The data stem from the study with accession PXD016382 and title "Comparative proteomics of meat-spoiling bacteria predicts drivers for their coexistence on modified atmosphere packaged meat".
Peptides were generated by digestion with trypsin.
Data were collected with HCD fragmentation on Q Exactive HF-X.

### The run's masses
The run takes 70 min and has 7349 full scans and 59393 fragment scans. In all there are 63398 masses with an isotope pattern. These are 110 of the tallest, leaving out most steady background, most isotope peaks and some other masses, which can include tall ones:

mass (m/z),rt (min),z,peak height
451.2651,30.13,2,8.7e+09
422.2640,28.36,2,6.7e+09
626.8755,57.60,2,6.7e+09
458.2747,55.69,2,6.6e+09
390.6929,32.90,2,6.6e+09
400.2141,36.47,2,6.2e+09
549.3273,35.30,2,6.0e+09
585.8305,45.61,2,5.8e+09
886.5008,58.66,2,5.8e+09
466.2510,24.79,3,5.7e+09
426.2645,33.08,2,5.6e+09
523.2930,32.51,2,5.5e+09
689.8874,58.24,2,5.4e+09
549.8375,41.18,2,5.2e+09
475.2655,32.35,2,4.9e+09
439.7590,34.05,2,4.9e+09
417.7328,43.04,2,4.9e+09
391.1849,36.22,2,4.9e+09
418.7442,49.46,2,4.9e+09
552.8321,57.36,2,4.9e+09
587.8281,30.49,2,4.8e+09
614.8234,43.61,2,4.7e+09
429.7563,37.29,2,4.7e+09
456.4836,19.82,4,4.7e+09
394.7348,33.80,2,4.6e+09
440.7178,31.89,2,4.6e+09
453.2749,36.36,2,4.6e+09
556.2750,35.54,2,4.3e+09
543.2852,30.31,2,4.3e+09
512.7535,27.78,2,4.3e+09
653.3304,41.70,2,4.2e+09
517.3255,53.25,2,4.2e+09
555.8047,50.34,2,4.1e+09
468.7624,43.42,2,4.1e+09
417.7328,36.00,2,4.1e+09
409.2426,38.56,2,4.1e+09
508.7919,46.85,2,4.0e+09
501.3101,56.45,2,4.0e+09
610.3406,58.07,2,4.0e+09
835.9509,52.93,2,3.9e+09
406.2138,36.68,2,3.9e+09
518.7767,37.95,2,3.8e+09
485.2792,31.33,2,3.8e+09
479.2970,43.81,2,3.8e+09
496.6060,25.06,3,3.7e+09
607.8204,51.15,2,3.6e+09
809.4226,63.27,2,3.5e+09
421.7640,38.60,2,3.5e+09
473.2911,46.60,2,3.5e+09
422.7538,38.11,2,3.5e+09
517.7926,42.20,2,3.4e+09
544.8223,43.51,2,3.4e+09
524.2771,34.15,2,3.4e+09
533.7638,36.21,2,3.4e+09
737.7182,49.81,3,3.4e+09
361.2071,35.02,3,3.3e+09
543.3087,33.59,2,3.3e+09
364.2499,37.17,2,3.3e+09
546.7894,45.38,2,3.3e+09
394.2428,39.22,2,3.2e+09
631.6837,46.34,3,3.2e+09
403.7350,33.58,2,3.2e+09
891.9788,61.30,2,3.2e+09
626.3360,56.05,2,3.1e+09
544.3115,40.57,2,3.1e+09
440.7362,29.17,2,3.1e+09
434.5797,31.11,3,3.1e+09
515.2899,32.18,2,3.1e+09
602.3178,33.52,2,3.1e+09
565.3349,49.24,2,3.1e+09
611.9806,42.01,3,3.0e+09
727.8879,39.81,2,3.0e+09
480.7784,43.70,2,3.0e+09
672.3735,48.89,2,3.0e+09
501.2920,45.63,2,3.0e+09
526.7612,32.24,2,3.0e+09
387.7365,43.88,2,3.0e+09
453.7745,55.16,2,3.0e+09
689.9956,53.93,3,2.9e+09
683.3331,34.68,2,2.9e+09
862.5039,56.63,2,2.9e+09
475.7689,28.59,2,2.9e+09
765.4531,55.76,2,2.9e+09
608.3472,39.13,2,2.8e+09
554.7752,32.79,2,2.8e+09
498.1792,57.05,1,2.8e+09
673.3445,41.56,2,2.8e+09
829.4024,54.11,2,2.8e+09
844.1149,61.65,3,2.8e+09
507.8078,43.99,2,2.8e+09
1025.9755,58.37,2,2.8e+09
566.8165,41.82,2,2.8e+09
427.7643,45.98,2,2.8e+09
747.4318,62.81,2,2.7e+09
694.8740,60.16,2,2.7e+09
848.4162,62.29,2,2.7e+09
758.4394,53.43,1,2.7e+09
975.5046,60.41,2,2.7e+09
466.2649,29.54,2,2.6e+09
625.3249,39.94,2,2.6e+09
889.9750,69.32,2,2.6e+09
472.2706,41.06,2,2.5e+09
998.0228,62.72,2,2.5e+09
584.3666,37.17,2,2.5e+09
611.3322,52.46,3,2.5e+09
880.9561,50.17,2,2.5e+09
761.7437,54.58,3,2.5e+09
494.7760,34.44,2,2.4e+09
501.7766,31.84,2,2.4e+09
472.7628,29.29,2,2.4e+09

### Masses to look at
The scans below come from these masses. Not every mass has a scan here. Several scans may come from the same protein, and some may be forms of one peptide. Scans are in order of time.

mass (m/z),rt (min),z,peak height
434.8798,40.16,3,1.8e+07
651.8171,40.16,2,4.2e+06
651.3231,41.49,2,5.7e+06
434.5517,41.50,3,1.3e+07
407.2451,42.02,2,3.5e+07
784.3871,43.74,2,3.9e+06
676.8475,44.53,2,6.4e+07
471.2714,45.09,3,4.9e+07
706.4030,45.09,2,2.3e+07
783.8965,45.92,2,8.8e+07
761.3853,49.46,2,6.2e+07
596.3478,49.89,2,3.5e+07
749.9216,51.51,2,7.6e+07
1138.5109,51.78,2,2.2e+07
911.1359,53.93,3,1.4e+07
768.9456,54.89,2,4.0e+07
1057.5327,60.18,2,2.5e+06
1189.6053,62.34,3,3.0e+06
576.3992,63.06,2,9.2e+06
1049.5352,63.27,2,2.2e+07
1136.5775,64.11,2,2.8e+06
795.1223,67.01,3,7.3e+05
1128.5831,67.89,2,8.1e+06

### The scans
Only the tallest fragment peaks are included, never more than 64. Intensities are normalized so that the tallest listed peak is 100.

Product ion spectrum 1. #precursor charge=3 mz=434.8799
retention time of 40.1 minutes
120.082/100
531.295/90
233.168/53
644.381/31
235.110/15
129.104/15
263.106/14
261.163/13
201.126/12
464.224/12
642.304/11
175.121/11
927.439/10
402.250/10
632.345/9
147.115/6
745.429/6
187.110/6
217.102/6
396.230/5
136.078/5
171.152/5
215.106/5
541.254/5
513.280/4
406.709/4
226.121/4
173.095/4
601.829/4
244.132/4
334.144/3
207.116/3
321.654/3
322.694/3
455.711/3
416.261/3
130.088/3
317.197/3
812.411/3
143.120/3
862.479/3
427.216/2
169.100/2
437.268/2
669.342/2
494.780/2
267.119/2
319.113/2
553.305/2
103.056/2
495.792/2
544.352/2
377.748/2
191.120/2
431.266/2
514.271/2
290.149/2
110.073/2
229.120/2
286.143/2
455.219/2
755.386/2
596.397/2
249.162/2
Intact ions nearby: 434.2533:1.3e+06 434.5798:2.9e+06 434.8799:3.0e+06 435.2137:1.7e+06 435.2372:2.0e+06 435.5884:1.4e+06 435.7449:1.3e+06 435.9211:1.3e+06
Proposed sequence: FDIN[Deamidated]GITNHDR, probability 99%
Source protein: Replication-associated protein (C122C_0155, A0ABM9V4Y4)
Peak assignments:
175.12	y(1)
290.15	y(2)
541.25	y(4)
642.30	y(5)
321.65	y(5)++
755.39	y(6)
812.41	y(7)
406.71	y(7)++
927.44	y(8)
464.22	y(8)++
263.11	b(2)
455.22	y(8)-H2O++
455.71	y(8)-NH3++
235.11	a(2)
286.14	internal IN[Deamidated]G
110.07	imm. H
120.08	imm. F

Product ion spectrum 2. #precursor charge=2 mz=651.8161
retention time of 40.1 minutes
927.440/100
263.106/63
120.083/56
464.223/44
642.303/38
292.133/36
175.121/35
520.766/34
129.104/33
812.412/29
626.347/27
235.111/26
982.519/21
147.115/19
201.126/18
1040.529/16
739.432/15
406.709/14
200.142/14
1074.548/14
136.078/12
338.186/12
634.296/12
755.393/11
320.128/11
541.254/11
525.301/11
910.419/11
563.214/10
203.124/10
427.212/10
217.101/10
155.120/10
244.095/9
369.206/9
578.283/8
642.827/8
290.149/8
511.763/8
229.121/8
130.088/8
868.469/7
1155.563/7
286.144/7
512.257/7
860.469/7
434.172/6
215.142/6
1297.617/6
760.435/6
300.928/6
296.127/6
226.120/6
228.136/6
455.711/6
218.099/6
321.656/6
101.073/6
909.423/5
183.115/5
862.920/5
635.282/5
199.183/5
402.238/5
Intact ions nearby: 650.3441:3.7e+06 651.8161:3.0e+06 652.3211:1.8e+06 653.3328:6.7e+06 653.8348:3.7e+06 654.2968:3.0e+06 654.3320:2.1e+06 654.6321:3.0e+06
The same neutral mass as scan 1, in a different charge state and at about the same time. Shared peaks include scan 1's y(4), y(5), y(5)++, y(6), y(7), y(7)++, y(8) and y(8)++.
Proposed sequence: FDIN[Deamidated]GITNHDR, probability 99%
Source protein: Replication-associated protein (C122C_0155, A0ABM9V4Y4)
Peak assignments:
175.12	y(1)
290.15	y(2)
427.21	y(3)
541.25	y(4)
642.30	y(5)
321.66	y(5)++
755.39	y(6)
812.41	y(7)
406.71	y(7)++
927.44	y(8)
464.22	y(8)++
1040.53	y(9)
520.77	y(9)++
1155.56	y(10)
578.28	y(10)++
263.11	b(2)
909.42	y(8)-H2O
910.42	y(8)-NH3
455.71	y(8)-NH3++
511.76	y(9)-H2O++
512.26	y(9)-NH3++
235.11	a(2)
201.13	internal DI-CO
215.14	internal IT
229.12	internal DI
286.14	internal IN[Deamidated]G
120.08	imm. F

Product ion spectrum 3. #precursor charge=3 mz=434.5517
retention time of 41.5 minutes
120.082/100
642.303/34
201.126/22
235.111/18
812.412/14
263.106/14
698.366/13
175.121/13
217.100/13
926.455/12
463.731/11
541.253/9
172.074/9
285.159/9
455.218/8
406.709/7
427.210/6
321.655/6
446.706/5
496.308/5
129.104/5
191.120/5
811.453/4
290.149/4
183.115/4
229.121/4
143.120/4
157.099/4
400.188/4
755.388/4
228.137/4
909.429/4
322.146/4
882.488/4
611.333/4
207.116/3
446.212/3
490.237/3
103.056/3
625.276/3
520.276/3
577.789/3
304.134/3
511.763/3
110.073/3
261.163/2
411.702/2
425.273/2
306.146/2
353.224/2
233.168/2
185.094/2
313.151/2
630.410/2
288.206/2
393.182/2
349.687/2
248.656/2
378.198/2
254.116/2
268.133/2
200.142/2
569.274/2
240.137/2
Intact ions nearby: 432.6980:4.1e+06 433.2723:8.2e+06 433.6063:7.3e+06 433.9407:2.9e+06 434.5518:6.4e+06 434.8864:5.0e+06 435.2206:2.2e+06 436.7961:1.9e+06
Against scan 2, this peptide measures about 0.98 Da lighter. Shared peaks include scan 2's y(2), y(3), y(4), y(5), y(5)++, y(6), y(7) and y(7)++. Moved by the same mass, divided by the ion's charge: scan 2's y(8) to 926.46, y(8)++ to 463.73, y(9)++ to 520.28, y(10)++ to 577.79.
Proposed sequence: FDINGITNHDR, probability 99%
Source protein: Replication-associated protein (C122C_0155, A0ABM9V4Y4)
Peak assignments:
175.12	y(1)
290.15	y(2)
427.21	y(3)
541.25	y(4)
642.30	y(5)
321.66	y(5)++
755.39	y(6)
378.20	y(6)++
812.41	y(7)
406.71	y(7)++
926.46	y(8)
463.73	y(8)++
520.28	y(9)++
577.79	y(10)++
263.11	b(2)
490.24	b(4)
625.28	y(5)-NH3
909.43	y(8)-NH3
455.22	y(8)-NH3++
511.76	y(9)-NH3++
569.27	y(10)-NH3++
235.11	a(2)
172.07	internal NG
200.14	internal IN-CO
201.13	internal DI-CO
228.14	internal IN
229.12	internal DI
285.16	internal ING
400.19	internal DING
110.07	imm. H
120.08	imm. F

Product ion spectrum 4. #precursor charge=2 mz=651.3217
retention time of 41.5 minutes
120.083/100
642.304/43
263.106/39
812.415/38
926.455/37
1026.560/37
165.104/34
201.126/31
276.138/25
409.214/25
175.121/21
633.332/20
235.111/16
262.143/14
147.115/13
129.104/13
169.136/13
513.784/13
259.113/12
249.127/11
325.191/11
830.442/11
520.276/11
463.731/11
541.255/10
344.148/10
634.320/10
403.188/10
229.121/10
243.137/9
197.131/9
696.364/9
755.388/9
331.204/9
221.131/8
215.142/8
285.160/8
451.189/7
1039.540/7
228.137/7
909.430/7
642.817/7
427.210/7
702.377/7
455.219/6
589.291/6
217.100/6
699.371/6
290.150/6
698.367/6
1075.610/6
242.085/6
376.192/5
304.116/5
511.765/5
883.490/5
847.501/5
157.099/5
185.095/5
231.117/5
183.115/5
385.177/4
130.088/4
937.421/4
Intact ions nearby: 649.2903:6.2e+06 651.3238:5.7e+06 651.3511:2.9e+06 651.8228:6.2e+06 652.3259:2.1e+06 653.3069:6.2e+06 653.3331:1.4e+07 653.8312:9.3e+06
Same neutral mass as scan 3, at another charge and at about the same time. The peaks in common include that scan's y(3), y(4), y(5), y(6), y(7), y(8), y(8)++ and y(9)++.
Proposed sequence: FDINGITNHDR, probability 99%
Source protein: Replication-associated protein (C122C_0155, A0ABM9V4Y4)
Peak assignments:
175.12	y(1)
290.15	y(2)
427.21	y(3)
541.26	y(4)
642.30	y(5)
755.39	y(6)
812.42	y(7)
926.46	y(8)
463.73	y(8)++
1039.54	y(9)
520.28	y(9)++
263.11	b(2)
376.19	b(3)
909.43	y(8)-NH3
455.22	y(8)-NH3++
511.77	y(9)-NH3++
235.11	a(2)
197.13	internal IT-H2O
201.13	internal DI-CO
215.14	internal IT
228.14	internal IN
229.12	internal DI
285.16	internal ING
120.08	imm. F

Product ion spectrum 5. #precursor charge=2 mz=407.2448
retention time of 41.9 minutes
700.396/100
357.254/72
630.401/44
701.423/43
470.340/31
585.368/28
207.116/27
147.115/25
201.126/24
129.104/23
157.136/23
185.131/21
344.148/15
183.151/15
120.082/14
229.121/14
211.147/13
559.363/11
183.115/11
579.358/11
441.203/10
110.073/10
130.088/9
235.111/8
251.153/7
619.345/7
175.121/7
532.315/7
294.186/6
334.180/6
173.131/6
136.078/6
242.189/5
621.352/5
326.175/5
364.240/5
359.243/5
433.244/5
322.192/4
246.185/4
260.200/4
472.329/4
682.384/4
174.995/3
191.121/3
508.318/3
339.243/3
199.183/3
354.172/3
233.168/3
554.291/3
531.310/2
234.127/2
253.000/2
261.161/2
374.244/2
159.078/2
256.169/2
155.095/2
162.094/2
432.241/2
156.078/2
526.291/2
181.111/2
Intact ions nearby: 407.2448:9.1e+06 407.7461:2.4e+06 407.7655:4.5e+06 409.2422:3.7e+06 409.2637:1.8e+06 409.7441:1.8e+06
Proposed sequence: IDDLPIK, probability 99%
Source protein: Replication-associated protein (C122C_0155, A0ABM9V4Y4)
Peak assignments:
147.12	y(1)
260.20	y(2)
357.25	y(3)
470.34	y(4)
585.37	y(5)
700.40	y(6)
229.12	b(2)
344.15	b(3)
554.29	b(5)
129.10	y(1)-H2O
130.09	y(1)-NH3
242.19	y(2)-H2O
339.24	y(3)-H2O
682.38	y(6)-H2O
201.13	a(2)
526.29	a(5)
183.15	internal LP-CO
211.15	internal LP
326.18	internal DLP
441.20	internal DDLP
Probably co-isolated: IAASLALR, 2+, precursor 407.77. Ions: y(1) 175.12, b(2) 185.13, b(3) 256.17, y(3) 359.24, y(4) 472.33, y(5) 559.36, y(6) 630.40

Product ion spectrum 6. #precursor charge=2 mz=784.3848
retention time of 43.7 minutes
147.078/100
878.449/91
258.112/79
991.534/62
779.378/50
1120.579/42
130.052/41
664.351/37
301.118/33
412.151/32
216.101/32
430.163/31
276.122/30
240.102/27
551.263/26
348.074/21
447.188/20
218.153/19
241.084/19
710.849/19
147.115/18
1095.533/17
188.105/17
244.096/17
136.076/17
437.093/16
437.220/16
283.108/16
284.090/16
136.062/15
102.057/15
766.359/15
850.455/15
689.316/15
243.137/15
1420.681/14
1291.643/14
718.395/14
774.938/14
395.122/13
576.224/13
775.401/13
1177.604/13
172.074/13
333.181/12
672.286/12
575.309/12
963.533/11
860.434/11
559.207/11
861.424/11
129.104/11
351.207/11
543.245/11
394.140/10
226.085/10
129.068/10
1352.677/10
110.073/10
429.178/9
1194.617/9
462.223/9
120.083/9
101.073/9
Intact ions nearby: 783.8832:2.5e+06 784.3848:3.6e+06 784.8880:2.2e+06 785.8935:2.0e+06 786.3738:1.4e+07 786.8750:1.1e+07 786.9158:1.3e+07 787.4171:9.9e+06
Proposed sequence: NTGTVDEYIIEN[Deamidated]AK, probability 90%
Source protein: Replication-associated protein (C122C_0155, A0ABM9V4Y4)
Peak assignments:
147.12	y(1)
218.15	y(2)
333.18	y(3)
462.22	y(4)
575.31	y(5)
1095.53	y(9)
1352.68	y(12)
216.10	b(2)
129.10	y(1)-H2O
188.11	a(2)
102.06	imm. E
136.08	imm. Y

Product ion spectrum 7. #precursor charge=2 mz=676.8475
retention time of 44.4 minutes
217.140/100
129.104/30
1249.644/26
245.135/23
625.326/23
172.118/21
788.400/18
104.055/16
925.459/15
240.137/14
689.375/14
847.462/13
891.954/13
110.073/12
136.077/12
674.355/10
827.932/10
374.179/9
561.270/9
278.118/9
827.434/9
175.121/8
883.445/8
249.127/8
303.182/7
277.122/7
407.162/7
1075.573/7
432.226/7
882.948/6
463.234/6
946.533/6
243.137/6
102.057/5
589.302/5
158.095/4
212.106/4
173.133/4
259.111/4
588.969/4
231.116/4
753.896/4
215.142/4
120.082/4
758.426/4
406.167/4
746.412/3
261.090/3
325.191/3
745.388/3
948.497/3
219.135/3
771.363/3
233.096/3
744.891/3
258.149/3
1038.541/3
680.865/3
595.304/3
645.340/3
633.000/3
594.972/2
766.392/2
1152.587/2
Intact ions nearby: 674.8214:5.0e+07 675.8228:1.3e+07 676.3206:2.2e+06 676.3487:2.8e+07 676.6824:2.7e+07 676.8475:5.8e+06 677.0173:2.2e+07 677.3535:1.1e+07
Proposed sequence: YNEVTDELITR, probability 90%
Source protein: Replication-associated protein (C122C_0155, A0ABM9V4Y4)
Peak assignments:
175.12	y(1)
746.41	y(6)
847.46	y(7)
946.53	y(8)
1075.57	y(9)
595.30	y(10)++
278.12	b(2)
407.16	b(3)
158.10	y(1)-NH3
261.09	b(2)-NH3
102.06	imm. E
136.08	imm. Y

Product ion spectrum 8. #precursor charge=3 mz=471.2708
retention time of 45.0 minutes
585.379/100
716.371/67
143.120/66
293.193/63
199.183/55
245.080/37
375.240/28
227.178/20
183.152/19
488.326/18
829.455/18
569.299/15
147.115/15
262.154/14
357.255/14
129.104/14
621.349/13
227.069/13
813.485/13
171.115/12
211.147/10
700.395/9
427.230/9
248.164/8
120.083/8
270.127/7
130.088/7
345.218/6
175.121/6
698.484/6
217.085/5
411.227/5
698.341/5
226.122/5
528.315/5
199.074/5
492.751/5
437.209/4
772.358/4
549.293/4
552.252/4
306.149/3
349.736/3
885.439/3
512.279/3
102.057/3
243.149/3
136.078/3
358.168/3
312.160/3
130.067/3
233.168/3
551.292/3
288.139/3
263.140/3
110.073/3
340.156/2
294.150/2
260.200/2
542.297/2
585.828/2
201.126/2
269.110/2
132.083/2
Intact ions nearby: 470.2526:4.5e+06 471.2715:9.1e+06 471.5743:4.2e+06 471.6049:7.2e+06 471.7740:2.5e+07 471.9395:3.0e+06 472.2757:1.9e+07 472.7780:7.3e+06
Relative to scan 5, this peptide measures about 598.32 Da heavier. Recurring here: scan 5's y(1), y(2), y(3) and y(6).
Proposed sequence: GIADNKIDDLPIK, probability 99%
Source protein: Replication-associated protein (C122C_0155, A0ABM9V4Y4)
Peak assignments:
147.12	y(1)
260.20	y(2)
357.26	y(3)
700.40	y(6)
813.49	y(7)
528.32	y(9)++
585.83	y(10)++
621.35	y(11)++
171.12	b(2)
129.10	y(1)-H2O
130.09	y(1)-NH3
143.12	a(2)

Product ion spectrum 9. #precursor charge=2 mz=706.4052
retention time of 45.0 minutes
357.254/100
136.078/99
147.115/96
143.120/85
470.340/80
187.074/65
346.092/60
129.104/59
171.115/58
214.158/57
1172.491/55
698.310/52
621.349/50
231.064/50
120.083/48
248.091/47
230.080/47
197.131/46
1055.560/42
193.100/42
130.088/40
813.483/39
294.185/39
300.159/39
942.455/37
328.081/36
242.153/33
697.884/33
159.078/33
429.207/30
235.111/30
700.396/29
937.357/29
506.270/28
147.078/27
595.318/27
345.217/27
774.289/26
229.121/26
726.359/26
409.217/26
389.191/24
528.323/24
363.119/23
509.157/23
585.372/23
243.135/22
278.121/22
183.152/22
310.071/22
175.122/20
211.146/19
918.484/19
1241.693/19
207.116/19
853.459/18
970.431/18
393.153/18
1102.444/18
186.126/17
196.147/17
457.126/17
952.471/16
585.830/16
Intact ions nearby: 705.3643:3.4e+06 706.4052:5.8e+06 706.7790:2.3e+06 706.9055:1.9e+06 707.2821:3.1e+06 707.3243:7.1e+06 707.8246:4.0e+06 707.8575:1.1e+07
The same neutral mass as scan 8, at another charge and at about the same time. Recurring here: that scan's b(2), y(1), y(3), y(6), y(7), y(10)++ and y(11)++.
Proposed sequence: GIADNKIDDLPIK, probability 99%
Source protein: Replication-associated protein (C122C_0155, A0ABM9V4Y4)
Peak assignments:
147.12	y(1)
357.25	y(3)
470.34	y(4)
585.37	y(5)
700.40	y(6)
813.48	y(7)
585.83	y(10)++
1241.69	y(11)
621.35	y(11)++
171.12	b(2)
242.15	b(3)
1055.56	b(10)
129.10	y(1)-H2O
130.09	y(1)-NH3
143.12	a(2)
214.16	a(3)
697.88	precursor-NH3++
300.16	internal IAD
Probably co-isolated: QISDDEMSVDFK, 2+, precursor 707.32. Ions: y(2) 294.19, y(5) 595.32, y(6) 726.36, y(8) 970.43, y(10) 1172.49

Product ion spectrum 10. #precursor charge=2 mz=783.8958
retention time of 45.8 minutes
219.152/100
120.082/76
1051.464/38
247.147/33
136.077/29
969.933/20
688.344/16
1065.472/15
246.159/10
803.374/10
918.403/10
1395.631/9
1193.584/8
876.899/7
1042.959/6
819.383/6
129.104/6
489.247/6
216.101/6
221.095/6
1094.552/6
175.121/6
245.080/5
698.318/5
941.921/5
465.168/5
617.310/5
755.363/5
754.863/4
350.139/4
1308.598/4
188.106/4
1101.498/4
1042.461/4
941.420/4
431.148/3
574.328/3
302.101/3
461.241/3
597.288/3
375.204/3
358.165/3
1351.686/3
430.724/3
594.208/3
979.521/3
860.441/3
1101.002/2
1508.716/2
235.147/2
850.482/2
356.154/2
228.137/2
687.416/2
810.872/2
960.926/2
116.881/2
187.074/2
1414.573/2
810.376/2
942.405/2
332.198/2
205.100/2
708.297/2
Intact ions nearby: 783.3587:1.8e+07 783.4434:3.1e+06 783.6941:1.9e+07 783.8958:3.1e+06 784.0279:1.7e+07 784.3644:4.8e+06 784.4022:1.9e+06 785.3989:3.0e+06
Relative to scan 6, the neutral mass is about 0.98 Da lighter. Shared peaks include that scan's b(2). Shifted by that mass: that scan's y(3) to 332.20, y(4) to 461.24, y(5) to 574.33, y(9) to 1094.55, y(12) to 1351.69.
Proposed sequence: NTGTVDEYIIENAK, probability 90%
Source protein: Replication-associated protein (C122C_0155, A0ABM9V4Y4)
Peak assignments:
332.20	y(3)
461.24	y(4)
574.33	y(5)
687.42	y(6)
850.48	y(7)
979.52	y(8)
1094.55	y(9)
1351.69	y(12)
216.10	b(2)
129.10	y(1)-H2O
188.11	a(2)
136.08	imm. Y
Probably co-isolated: FVYGEDELSDKFDDAQNEAR, 3+, precursor 783.36. Ions: y(1) 175.12, y(2) 246.16, b(2) 247.15, y(3) 375.20, y(4) 489.25, y(5) 617.31, y(6) 688.34, y(7) 803.37, y(8) 918.40, y(9) 1065.47, y(11) 1308.60, y(12) 1395.63, y(13) 1508.72

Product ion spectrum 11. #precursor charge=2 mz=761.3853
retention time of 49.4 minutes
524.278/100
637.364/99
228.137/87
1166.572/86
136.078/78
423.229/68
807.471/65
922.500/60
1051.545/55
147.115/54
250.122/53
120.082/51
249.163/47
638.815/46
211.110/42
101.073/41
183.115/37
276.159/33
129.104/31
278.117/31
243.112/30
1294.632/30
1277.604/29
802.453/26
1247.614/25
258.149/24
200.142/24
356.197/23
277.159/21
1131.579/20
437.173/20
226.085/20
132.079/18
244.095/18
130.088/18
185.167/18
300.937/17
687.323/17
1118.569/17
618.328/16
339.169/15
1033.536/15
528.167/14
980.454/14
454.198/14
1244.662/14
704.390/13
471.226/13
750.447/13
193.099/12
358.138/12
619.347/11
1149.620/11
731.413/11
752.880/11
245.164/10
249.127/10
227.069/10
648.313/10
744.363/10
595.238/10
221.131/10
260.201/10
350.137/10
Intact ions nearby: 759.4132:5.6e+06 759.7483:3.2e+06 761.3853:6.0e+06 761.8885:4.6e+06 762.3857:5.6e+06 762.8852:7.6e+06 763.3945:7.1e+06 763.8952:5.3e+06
Proposed sequence: LNQDEDGILTFEK, probability 99%
Source protein: Replication-associated protein (C122C_0155, A0ABM9V4Y4)
Peak assignments:
147.12	y(1)
276.16	y(2)
423.23	y(3)
524.28	y(4)
637.36	y(5)
750.45	y(6)
807.47	y(7)
922.50	y(8)
1051.55	y(9)
1166.57	y(10)
1294.63	y(11)
228.14	b(2)
356.20	b(3)
471.23	b(4)
129.10	y(1)-H2O
130.09	y(1)-NH3
258.15	y(2)-H2O
619.35	y(5)-H2O
1033.54	y(9)-H2O
1277.60	y(11)-NH3
638.82	y(11)-H2O++
211.11	b(2)-NH3
339.17	b(3)-NH3
454.20	b(4)-NH3
200.14	a(2)
221.13	internal TF-CO
243.11	internal NQ
244.10	internal QD
249.13	internal TF
358.14	internal NQD
101.07	imm. Q
120.08	imm. F

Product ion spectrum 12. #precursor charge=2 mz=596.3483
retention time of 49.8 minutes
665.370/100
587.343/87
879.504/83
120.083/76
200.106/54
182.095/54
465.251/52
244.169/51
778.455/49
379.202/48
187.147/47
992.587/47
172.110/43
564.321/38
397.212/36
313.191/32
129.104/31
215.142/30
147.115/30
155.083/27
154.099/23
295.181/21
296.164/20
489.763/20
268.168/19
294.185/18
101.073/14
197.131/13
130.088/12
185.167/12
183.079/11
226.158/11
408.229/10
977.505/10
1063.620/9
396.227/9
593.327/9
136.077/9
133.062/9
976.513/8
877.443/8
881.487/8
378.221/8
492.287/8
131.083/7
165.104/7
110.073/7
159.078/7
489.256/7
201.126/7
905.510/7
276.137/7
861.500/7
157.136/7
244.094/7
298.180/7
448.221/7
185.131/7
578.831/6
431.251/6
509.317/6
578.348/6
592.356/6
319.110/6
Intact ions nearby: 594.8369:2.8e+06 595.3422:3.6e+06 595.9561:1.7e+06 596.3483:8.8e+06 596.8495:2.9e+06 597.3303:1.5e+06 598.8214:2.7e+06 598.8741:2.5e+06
Proposed sequence: QAITLTVGNFK, probability 99%
Source protein: Replication-associated protein (C122C_0155, A0ABM9V4Y4)
Peak assignments:
147.12	y(1)
294.19	y(2)
408.23	y(3)
465.25	y(4)
564.32	y(5)
665.37	y(6)
778.46	y(7)
879.50	y(8)
992.59	y(9)
1063.62	y(10)
200.11	b(2)
313.19	b(3)
129.10	y(1)-H2O
130.09	y(1)-NH3
448.22	y(4)-NH3
861.50	y(8)-H2O
431.25	y(8)-H2O++
182.10	b(2)-H2O
183.08	b(2)-NH3
295.18	b(3)-H2O
296.16	b(3)-NH3
396.23	b(4)-H2O
397.21	b(4)-NH3
509.32	b(5)-H2O
881.49	b(9)-NH3
101.07	a(1)
172.11	a(2)
587.34	precursor-H2O++
157.14	internal AI-CO
185.13	internal AI
187.15	internal IT-CO
197.13	internal IT-H2O
201.13	internal TV
215.14	internal IT
120.08	imm. F

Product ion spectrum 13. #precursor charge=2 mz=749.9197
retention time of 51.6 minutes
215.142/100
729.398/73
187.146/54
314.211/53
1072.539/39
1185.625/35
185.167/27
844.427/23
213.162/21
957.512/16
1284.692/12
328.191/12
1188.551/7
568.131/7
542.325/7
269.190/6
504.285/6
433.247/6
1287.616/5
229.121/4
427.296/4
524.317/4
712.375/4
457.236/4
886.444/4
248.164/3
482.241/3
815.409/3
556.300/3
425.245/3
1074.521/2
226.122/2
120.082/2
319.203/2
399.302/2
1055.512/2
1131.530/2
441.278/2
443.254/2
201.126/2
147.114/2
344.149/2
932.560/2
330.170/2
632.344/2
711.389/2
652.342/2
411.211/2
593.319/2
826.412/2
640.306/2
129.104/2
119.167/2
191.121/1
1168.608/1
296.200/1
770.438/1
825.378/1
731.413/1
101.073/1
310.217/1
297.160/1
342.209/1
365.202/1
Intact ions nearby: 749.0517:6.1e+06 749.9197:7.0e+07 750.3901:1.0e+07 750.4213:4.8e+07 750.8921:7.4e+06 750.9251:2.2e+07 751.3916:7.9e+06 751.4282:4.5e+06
Proposed sequence: TLVIDLDPQANATK, probability 99%
Source protein: Replication-associated protein (C122C_0155, A0ABM9V4Y4)
Peak assignments:
147.11	y(1)
248.16	y(2)
319.20	y(3)
433.25	y(4)
504.29	y(5)
632.34	y(6)
729.40	y(7)
365.20	y(7)++
844.43	y(8)
957.51	y(9)
1072.54	y(10)
1185.63	y(11)
593.32	y(11)++
1284.69	y(12)
215.14	b(2)
314.21	b(3)
427.30	b(4)
542.33	b(5)
770.44	b(7)
129.10	y(1)-H2O
711.39	y(7)-H2O
712.38	y(7)-NH3
826.41	y(8)-H2O
1055.51	y(10)-NH3
1168.61	y(11)-NH3
296.20	b(3)-H2O
524.32	b(5)-H2O
187.15	a(2)
399.30	a(4)
201.13	internal ID-CO
226.12	internal PQ
229.12	internal ID
297.16	internal PQA
328.19	internal VID
342.21	internal IDL
344.15	internal DLD
441.28	internal LVID
457.24	internal IDLD
482.24	internal PQANA
101.07	imm. Q
Probably co-isolated: VIVGGGMAYTFDAAK, 2+, precursor 750.39. Ions: b(2) 213.16, y(6) 652.34, y(7) 815.41, y(8) 886.44, y(11) 1131.53, y(12) 1188.55, y(13) 1287.62

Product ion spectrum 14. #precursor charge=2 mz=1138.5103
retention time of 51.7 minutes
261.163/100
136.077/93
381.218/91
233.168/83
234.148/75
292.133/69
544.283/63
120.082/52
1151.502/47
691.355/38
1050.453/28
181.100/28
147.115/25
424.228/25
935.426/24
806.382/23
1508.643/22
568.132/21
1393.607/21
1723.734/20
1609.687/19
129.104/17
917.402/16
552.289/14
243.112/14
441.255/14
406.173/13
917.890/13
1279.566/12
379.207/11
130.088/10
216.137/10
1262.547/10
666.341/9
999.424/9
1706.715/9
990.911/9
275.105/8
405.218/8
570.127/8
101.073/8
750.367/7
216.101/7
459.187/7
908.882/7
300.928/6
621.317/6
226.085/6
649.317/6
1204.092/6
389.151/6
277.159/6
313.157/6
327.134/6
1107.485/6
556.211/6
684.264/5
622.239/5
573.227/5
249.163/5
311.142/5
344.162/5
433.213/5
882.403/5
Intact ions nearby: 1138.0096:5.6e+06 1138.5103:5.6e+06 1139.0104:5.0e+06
Proposed sequence: FLYQNTDNQTDEDFYFSK at M+1, probability 99%
Source protein: Replication-associated protein (C122C_0155, A0ABM9V4Y4)
Peak assignments:
147.12	y(1)
234.15	y(2)
381.22	y(3)
544.28	y(4)
691.36	y(5)
806.38	y(6)
935.43	y(7)
1050.45	y(8)
1151.50	y(9)
1279.57	y(10)
1393.61	y(11)
1508.64	y(12)
1609.69	y(13)
1723.73	y(14)
261.16	b(2)
424.23	b(3)
552.29	b(4)
882.40	b(7)
129.10	y(1)-H2O
130.09	y(1)-NH3
216.14	y(2)-H2O
1262.55	y(10)-NH3
1706.72	y(14)-NH3
917.89	y(15)-NH3++
999.42	y(16)-NH3++
1107.49	b(9)-NH3
233.17	a(2)
216.10	internal NT
243.11	internal QN
249.16	internal LY-CO
277.16	internal LY
292.13	internal YQ
311.14	internal FY
344.16	internal QNT
405.22	internal LYQ
459.19	internal QNTD
101.07	imm. Q
120.08	imm. F
136.08	imm. Y

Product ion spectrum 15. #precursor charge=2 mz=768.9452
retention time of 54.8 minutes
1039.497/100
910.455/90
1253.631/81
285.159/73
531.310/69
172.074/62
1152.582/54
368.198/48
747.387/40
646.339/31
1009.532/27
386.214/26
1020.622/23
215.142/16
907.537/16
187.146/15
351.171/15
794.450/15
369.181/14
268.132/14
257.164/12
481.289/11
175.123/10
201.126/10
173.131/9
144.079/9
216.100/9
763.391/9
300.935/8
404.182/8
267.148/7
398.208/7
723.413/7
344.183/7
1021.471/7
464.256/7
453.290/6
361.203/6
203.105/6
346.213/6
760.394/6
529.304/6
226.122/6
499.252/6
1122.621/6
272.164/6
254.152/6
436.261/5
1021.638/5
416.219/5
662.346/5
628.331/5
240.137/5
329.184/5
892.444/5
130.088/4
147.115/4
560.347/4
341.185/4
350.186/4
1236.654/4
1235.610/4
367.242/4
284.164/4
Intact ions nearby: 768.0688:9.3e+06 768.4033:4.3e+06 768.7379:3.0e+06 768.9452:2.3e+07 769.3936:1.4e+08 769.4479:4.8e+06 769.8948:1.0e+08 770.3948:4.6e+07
Proposed sequence: TTNSILIAYTLAQK, probability 90%
Source protein: Replication-associated protein (C122C_0155, A0ABM9V4Y4)
Peak assignments:
147.12	y(1)
346.21	y(3)
560.35	y(5)
723.41	y(6)
794.45	y(7)
907.54	y(8)
1020.62	y(9)
203.11	b(2)
404.18	b(4)
130.09	y(1)-NH3
257.16	y(2)-H2O
329.18	y(3)-NH3
Probably co-isolated: SLTNIVFTTGDLEK, 2+, precursor 769.42. Ions: b(2) 201.13, b(4) 416.22, b(5) 529.30, y(6) 662.35, y(7) 763.39, y(9) 1009.53, y(10) 1122.62

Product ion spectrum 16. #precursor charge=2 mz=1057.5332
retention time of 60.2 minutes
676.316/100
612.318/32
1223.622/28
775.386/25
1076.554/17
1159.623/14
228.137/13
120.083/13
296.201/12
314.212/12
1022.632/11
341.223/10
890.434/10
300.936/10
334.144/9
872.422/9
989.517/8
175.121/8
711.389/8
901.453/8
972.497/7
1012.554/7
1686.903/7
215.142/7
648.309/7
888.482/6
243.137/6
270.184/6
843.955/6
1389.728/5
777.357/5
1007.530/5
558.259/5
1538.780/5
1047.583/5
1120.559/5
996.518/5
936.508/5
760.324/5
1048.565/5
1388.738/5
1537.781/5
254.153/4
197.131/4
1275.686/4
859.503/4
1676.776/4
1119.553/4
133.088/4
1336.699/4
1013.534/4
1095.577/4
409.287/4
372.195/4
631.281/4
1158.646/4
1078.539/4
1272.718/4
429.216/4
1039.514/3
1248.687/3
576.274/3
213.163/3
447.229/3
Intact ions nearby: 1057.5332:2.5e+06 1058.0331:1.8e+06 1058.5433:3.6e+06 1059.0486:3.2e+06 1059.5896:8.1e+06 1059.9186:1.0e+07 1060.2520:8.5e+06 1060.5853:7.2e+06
Proposed sequence: EIFGESNIFSTIVPQM[Oxidation]ER at M+1, probability 98%
Source protein: Replication-associated protein (C122C_0155, A0ABM9V4Y4)
Peak assignments:
175.12	y(1)
676.32	y(5)
775.39	y(6)
989.52	y(8)
1076.55	y(9)
1223.62	y(10)
612.32	y(10)++
1336.70	y(11)
1537.78	y(13)
243.14	b(2)
447.23	b(4)
576.27	b(5)
777.36	b(7)
890.43	b(8)
711.39	y(6)-CH4SO
972.50	y(8)-NH3
1012.55	y(9)-CH4SO
1159.62	y(10)-CH4SO
1272.72	y(11)-CH4SO
372.20	b(3)-H2O
429.22	b(4)-H2O
558.26	b(5)-H2O
760.32	b(7)-NH3
872.42	b(8)-H2O
215.14	a(2)
197.13	internal VP
213.16	internal IV
228.14	internal NI
296.20	internal TIV-H2O
314.21	internal TIV
334.14	internal FGE
120.08	imm. F
1538.78	y(13) isotope

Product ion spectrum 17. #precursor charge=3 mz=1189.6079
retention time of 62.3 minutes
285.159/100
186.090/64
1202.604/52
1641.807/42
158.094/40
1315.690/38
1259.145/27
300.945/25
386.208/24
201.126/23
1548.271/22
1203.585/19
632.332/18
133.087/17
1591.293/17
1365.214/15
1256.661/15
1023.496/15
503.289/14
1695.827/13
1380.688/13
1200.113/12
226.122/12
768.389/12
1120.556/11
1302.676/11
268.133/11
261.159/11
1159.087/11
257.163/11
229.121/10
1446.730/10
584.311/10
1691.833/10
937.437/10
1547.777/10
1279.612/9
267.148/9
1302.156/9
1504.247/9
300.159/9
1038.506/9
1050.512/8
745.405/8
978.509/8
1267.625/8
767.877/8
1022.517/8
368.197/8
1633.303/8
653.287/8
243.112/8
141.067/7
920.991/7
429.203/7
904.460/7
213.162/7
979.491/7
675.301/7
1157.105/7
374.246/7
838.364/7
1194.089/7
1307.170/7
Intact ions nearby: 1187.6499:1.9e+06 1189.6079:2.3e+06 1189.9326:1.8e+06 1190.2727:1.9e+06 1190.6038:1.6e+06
Proposed sequence: NAVTSSDYVLISLQTQEHSLTGAENYIEELNK, probability 99%
Source protein: Replication-associated protein (C122C_0155, A0ABM9V4Y4)
Peak assignments:
261.16	y(2)
374.25	y(3)
503.29	y(4)
632.33	y(5)
745.41	y(6)
1022.52	y(8)
1279.61	y(11)
1380.69	y(12)
1038.51	y(18)++
1159.09	y(20)++
1202.60	y(21)++
1259.15	y(22)++
1315.69	y(23)++
1365.21	y(24)++
1446.73	y(25)++
1504.25	y(26)++
1547.78	y(27)++
1591.29	y(28)++
1641.81	y(29)++
186.09	b(2)
285.16	b(3)
386.21	b(4)
675.30	b(7)
838.36	b(8)
937.44	b(9)
1050.51	b(10)
1194.09	y(21)-NH3++
1307.17	y(23)-NH3++
1633.30	y(29)-NH3++
267.15	b(3)-H2O
268.13	b(3)-NH3
368.20	b(4)-H2O
1200.11	b(23)-NH3++
158.09	a(2)
257.16	a(3)
201.13	internal VT
213.16	internal VL
1548.27	y(27)++ isotope

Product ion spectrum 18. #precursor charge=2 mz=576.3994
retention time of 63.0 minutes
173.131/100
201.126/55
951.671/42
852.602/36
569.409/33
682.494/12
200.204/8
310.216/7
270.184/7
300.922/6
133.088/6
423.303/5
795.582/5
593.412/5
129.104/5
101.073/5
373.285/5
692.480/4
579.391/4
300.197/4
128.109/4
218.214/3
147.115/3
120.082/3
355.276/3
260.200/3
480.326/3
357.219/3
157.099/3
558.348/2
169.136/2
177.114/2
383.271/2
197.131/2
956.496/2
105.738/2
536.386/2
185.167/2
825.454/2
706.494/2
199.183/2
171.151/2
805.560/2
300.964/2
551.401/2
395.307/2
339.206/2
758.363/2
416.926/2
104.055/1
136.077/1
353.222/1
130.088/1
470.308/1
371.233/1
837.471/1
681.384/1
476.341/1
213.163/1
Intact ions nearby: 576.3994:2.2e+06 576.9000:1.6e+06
Proposed sequence: TVVGLLPVLLK, probability 99%
Source protein: Replication-associated protein (C122C_0155, A0ABM9V4Y4)
Peak assignments:
147.12	y(1)
260.20	y(2)
373.29	y(3)
569.41	y(5)
682.49	y(6)
795.58	y(7)
852.60	y(8)
951.67	y(9)
476.34	y(9)++
201.13	b(2)
300.20	b(3)
357.22	b(4)
470.31	b(5)
129.10	y(1)-H2O
130.09	y(1)-NH3
355.28	y(3)-H2O
339.21	b(4)-H2O
173.13	a(2)
157.10	internal VG
169.14	internal PV-CO
185.17	internal VL-CO
197.13	internal PV
213.16	internal VL
270.18	internal VGL
310.22	internal LPV
383.27	internal VGLL
423.30	internal LLPV

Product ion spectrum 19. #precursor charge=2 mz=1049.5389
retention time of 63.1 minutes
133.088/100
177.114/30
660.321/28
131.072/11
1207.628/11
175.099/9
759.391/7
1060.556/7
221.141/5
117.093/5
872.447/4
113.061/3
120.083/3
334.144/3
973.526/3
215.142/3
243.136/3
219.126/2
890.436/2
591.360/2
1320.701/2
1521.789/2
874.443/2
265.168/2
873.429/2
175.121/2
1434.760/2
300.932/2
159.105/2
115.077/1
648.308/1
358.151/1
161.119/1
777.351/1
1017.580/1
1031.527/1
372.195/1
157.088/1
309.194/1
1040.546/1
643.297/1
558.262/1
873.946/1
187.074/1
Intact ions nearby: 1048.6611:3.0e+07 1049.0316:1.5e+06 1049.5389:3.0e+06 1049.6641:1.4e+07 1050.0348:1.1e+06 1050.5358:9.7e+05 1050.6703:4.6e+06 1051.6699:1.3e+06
Proposed sequence: EIFGESNIFSTIVPQMER at M+1, probability 99%
Source protein: Replication-associated protein (C122C_0155, A0ABM9V4Y4)
Peak assignments:
175.12	y(1)
660.32	y(5)
759.39	y(6)
973.53	y(8)
1060.56	y(9)
1207.63	y(10)
1434.76	y(12)
1521.79	y(13)
243.14	b(2)
777.35	b(7)
890.44	b(8)
643.30	y(5)-NH3
372.20	b(3)-H2O
558.26	b(5)-H2O
215.14	a(2)
334.14	internal FGE
120.08	imm. F

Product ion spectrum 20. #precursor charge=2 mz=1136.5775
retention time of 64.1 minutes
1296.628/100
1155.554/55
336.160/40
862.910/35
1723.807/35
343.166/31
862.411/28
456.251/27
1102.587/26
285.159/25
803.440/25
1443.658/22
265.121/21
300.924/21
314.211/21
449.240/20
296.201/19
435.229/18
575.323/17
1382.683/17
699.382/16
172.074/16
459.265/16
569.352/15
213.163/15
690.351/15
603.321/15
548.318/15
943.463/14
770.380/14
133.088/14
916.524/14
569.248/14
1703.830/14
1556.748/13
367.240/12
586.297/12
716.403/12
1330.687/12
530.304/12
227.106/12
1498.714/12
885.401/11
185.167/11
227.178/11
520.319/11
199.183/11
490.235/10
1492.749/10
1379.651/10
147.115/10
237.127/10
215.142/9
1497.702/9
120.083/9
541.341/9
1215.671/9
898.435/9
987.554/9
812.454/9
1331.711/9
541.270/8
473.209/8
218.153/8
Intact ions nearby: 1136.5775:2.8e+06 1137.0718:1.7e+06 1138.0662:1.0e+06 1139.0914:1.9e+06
Proposed sequence: IIDNLFLM[Oxidation]PSNIDFEEFAK, probability 99%
Source protein: Replication-associated protein (C122C_0155, A0ABM9V4Y4)
Peak assignments:
147.12	y(1)
218.15	y(2)
770.38	y(6)
885.40	y(7)
1296.63	y(11)
1443.66	y(12)
1556.75	y(13)
1703.83	y(14)
227.18	b(2)
456.25	b(4)
716.40	b(6)
1492.75	y(13)-CH4SO
699.38	b(6)-NH3
199.18	a(2)
314.21	a(3)
343.17	internal IDN
490.24	internal DNLF
120.08	imm. F

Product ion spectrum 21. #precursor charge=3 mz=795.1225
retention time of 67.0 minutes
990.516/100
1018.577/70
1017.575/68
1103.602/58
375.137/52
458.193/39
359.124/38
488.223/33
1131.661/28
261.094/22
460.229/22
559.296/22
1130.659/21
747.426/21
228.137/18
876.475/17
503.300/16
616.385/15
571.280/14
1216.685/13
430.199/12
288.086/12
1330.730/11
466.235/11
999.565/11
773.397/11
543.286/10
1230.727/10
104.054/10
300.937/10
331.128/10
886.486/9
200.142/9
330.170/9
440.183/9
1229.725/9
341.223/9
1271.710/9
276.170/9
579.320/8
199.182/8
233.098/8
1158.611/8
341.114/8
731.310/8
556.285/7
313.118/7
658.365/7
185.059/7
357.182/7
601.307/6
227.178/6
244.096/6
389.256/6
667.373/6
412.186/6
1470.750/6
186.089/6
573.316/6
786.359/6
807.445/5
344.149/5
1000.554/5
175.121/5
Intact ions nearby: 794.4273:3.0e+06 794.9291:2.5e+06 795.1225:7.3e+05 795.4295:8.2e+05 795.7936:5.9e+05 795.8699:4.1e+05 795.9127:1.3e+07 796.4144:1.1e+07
Proposed sequence: LLDPIKESFDIIIIDVPPMSK, probability 90%
Source protein: Replication-associated protein (C122C_0155, A0ABM9V4Y4)
Peak assignments:
559.30	y(5)
658.37	y(6)
773.40	y(7)
886.49	y(8)
999.57	y(9)
227.18	b(2)
1158.61	b(10)
1271.71	b(11)
199.18	a(2)
104.05	imm. M
Probably co-isolated: MENLINEMLNLTR, 2+, precursor 795.91. Ions: y(1) 175.12, b(2) 261.09, y(2) 276.17, b(3) 375.14, y(3) 389.26, b(4) 488.22, y(4) 503.30, b(5) 601.31, y(5) 616.39, y(6) 747.43, y(7) 876.48, y(8) 990.52, y(9) 1103.60, y(10) 1216.69, y(11) 1330.73

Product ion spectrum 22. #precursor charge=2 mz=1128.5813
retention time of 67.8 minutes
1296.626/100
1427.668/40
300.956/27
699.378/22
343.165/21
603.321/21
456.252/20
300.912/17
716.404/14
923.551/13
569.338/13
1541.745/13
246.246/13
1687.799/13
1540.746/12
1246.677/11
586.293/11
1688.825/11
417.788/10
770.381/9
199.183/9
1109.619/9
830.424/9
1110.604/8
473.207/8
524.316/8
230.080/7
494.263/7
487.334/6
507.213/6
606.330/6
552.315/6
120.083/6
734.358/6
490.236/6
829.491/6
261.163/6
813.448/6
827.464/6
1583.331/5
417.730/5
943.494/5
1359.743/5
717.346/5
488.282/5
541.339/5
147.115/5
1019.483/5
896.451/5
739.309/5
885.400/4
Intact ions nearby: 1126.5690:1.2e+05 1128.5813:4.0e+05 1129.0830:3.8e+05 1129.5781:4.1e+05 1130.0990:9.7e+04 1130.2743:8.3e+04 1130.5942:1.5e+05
Compared with scan 20, this peptide measures about 15.99 Da lighter. The peaks in common include that scan's b(4), b(6), y(1), y(6), y(7) and y(11). Shifted by that mass: that scan's y(12) to 1427.67, y(13) to 1540.75.
Proposed sequence: IIDNLFLMPSNIDFEEFAK, probability 99%
Source protein: Replication-associated protein (C122C_0155, A0ABM9V4Y4)
Peak assignments:
147.12	y(1)
494.26	y(4)
770.38	y(6)
885.40	y(7)
1296.63	y(11)
1427.67	y(12)
1540.75	y(13)
1687.80	y(14)
456.25	b(4)
569.34	b(5)
716.40	b(6)
829.49	b(7)
552.32	b(5)-NH3
699.38	b(6)-NH3
943.49	b(8)-NH3
199.18	a(2)
541.34	a(5)
230.08	internal DN
261.16	internal LF
343.17	internal IDN
490.24	internal DNLF
120.08	imm. F
1541.75	y(13) isotope

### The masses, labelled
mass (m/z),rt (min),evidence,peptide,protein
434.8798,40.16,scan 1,FDIN[Deamidated]GITNHDR,Replication-associated protein (A0ABM9V4Y4)
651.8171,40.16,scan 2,FDIN[Deamidated]GITNHDR,Replication-associated protein (A0ABM9V4Y4)
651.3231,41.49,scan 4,FDINGITNHDR,Replication-associated protein (A0ABM9V4Y4)
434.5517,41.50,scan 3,FDINGITNHDR,Replication-associated protein (A0ABM9V4Y4)
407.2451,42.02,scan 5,IDDLPIK,Replication-associated protein (A0ABM9V4Y4)
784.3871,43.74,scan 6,NTGTVDEYIIEN[Deamidated]AK,Replication-associated protein (A0ABM9V4Y4)
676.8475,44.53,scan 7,YNEVTDELITR,Replication-associated protein (A0ABM9V4Y4)
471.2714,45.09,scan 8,GIADNKIDDLPIK,Replication-associated protein (A0ABM9V4Y4)
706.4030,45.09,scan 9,GIADNKIDDLPIK,Replication-associated protein (A0ABM9V4Y4)
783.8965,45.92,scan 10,NTGTVDEYIIENAK,Replication-associated protein (A0ABM9V4Y4)
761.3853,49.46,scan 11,LNQDEDGILTFEK,Replication-associated protein (A0ABM9V4Y4)
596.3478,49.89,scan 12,QAITLTVGNFK,Replication-associated protein (A0ABM9V4Y4)
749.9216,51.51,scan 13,TLVIDLDPQANATK,Replication-associated protein (A0ABM9V4Y4)
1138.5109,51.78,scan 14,FLYQNTDNQTDEDFYFSK at M+1,Replication-associated protein (A0ABM9V4Y4)
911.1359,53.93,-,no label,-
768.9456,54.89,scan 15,TTNSILIAYTLAQK,Replication-associated protein (A0ABM9V4Y4)
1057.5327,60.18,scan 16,EIFGESNIFSTIVPQM[Oxidation]ER at M+1,Replication-associated protein (A0ABM9V4Y4)
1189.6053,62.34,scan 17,NAVTSSDYVLISLQTQEHSLTGAENYIEELNK,Replication-associated protein (A0ABM9V4Y4)
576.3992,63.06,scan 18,TVVGLLPVLLK,Replication-associated protein (A0ABM9V4Y4)
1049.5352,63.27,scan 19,EIFGESNIFSTIVPQMER at M+1,Replication-associated protein (A0ABM9V4Y4)
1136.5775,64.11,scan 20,IIDNLFLM[Oxidation]PSNIDFEEFAK,Replication-associated protein (A0ABM9V4Y4)
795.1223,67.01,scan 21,LLDPIKESFDIIIIDVPPMSK,Replication-associated protein (A0ABM9V4Y4)
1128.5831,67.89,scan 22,IIDNLFLMPSNIDFEEFAK,Replication-associated protein (A0ABM9V4Y4)

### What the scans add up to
- Scans 1, 2, 3, 4, 5, 6, 7, 8, 9, 10, 11, 12, 13, 14, 15, 16, 17, 18, 19, 20, 21 and 22: 15 peptides of Replication-associated protein (C122C_0155, A0ABM9V4Y4). These scans cover residues 9-19, 25-38, 42-55, 62-74, 79-149, 154-185, 195-237, 241-251 and 260-270 of its 279 residues.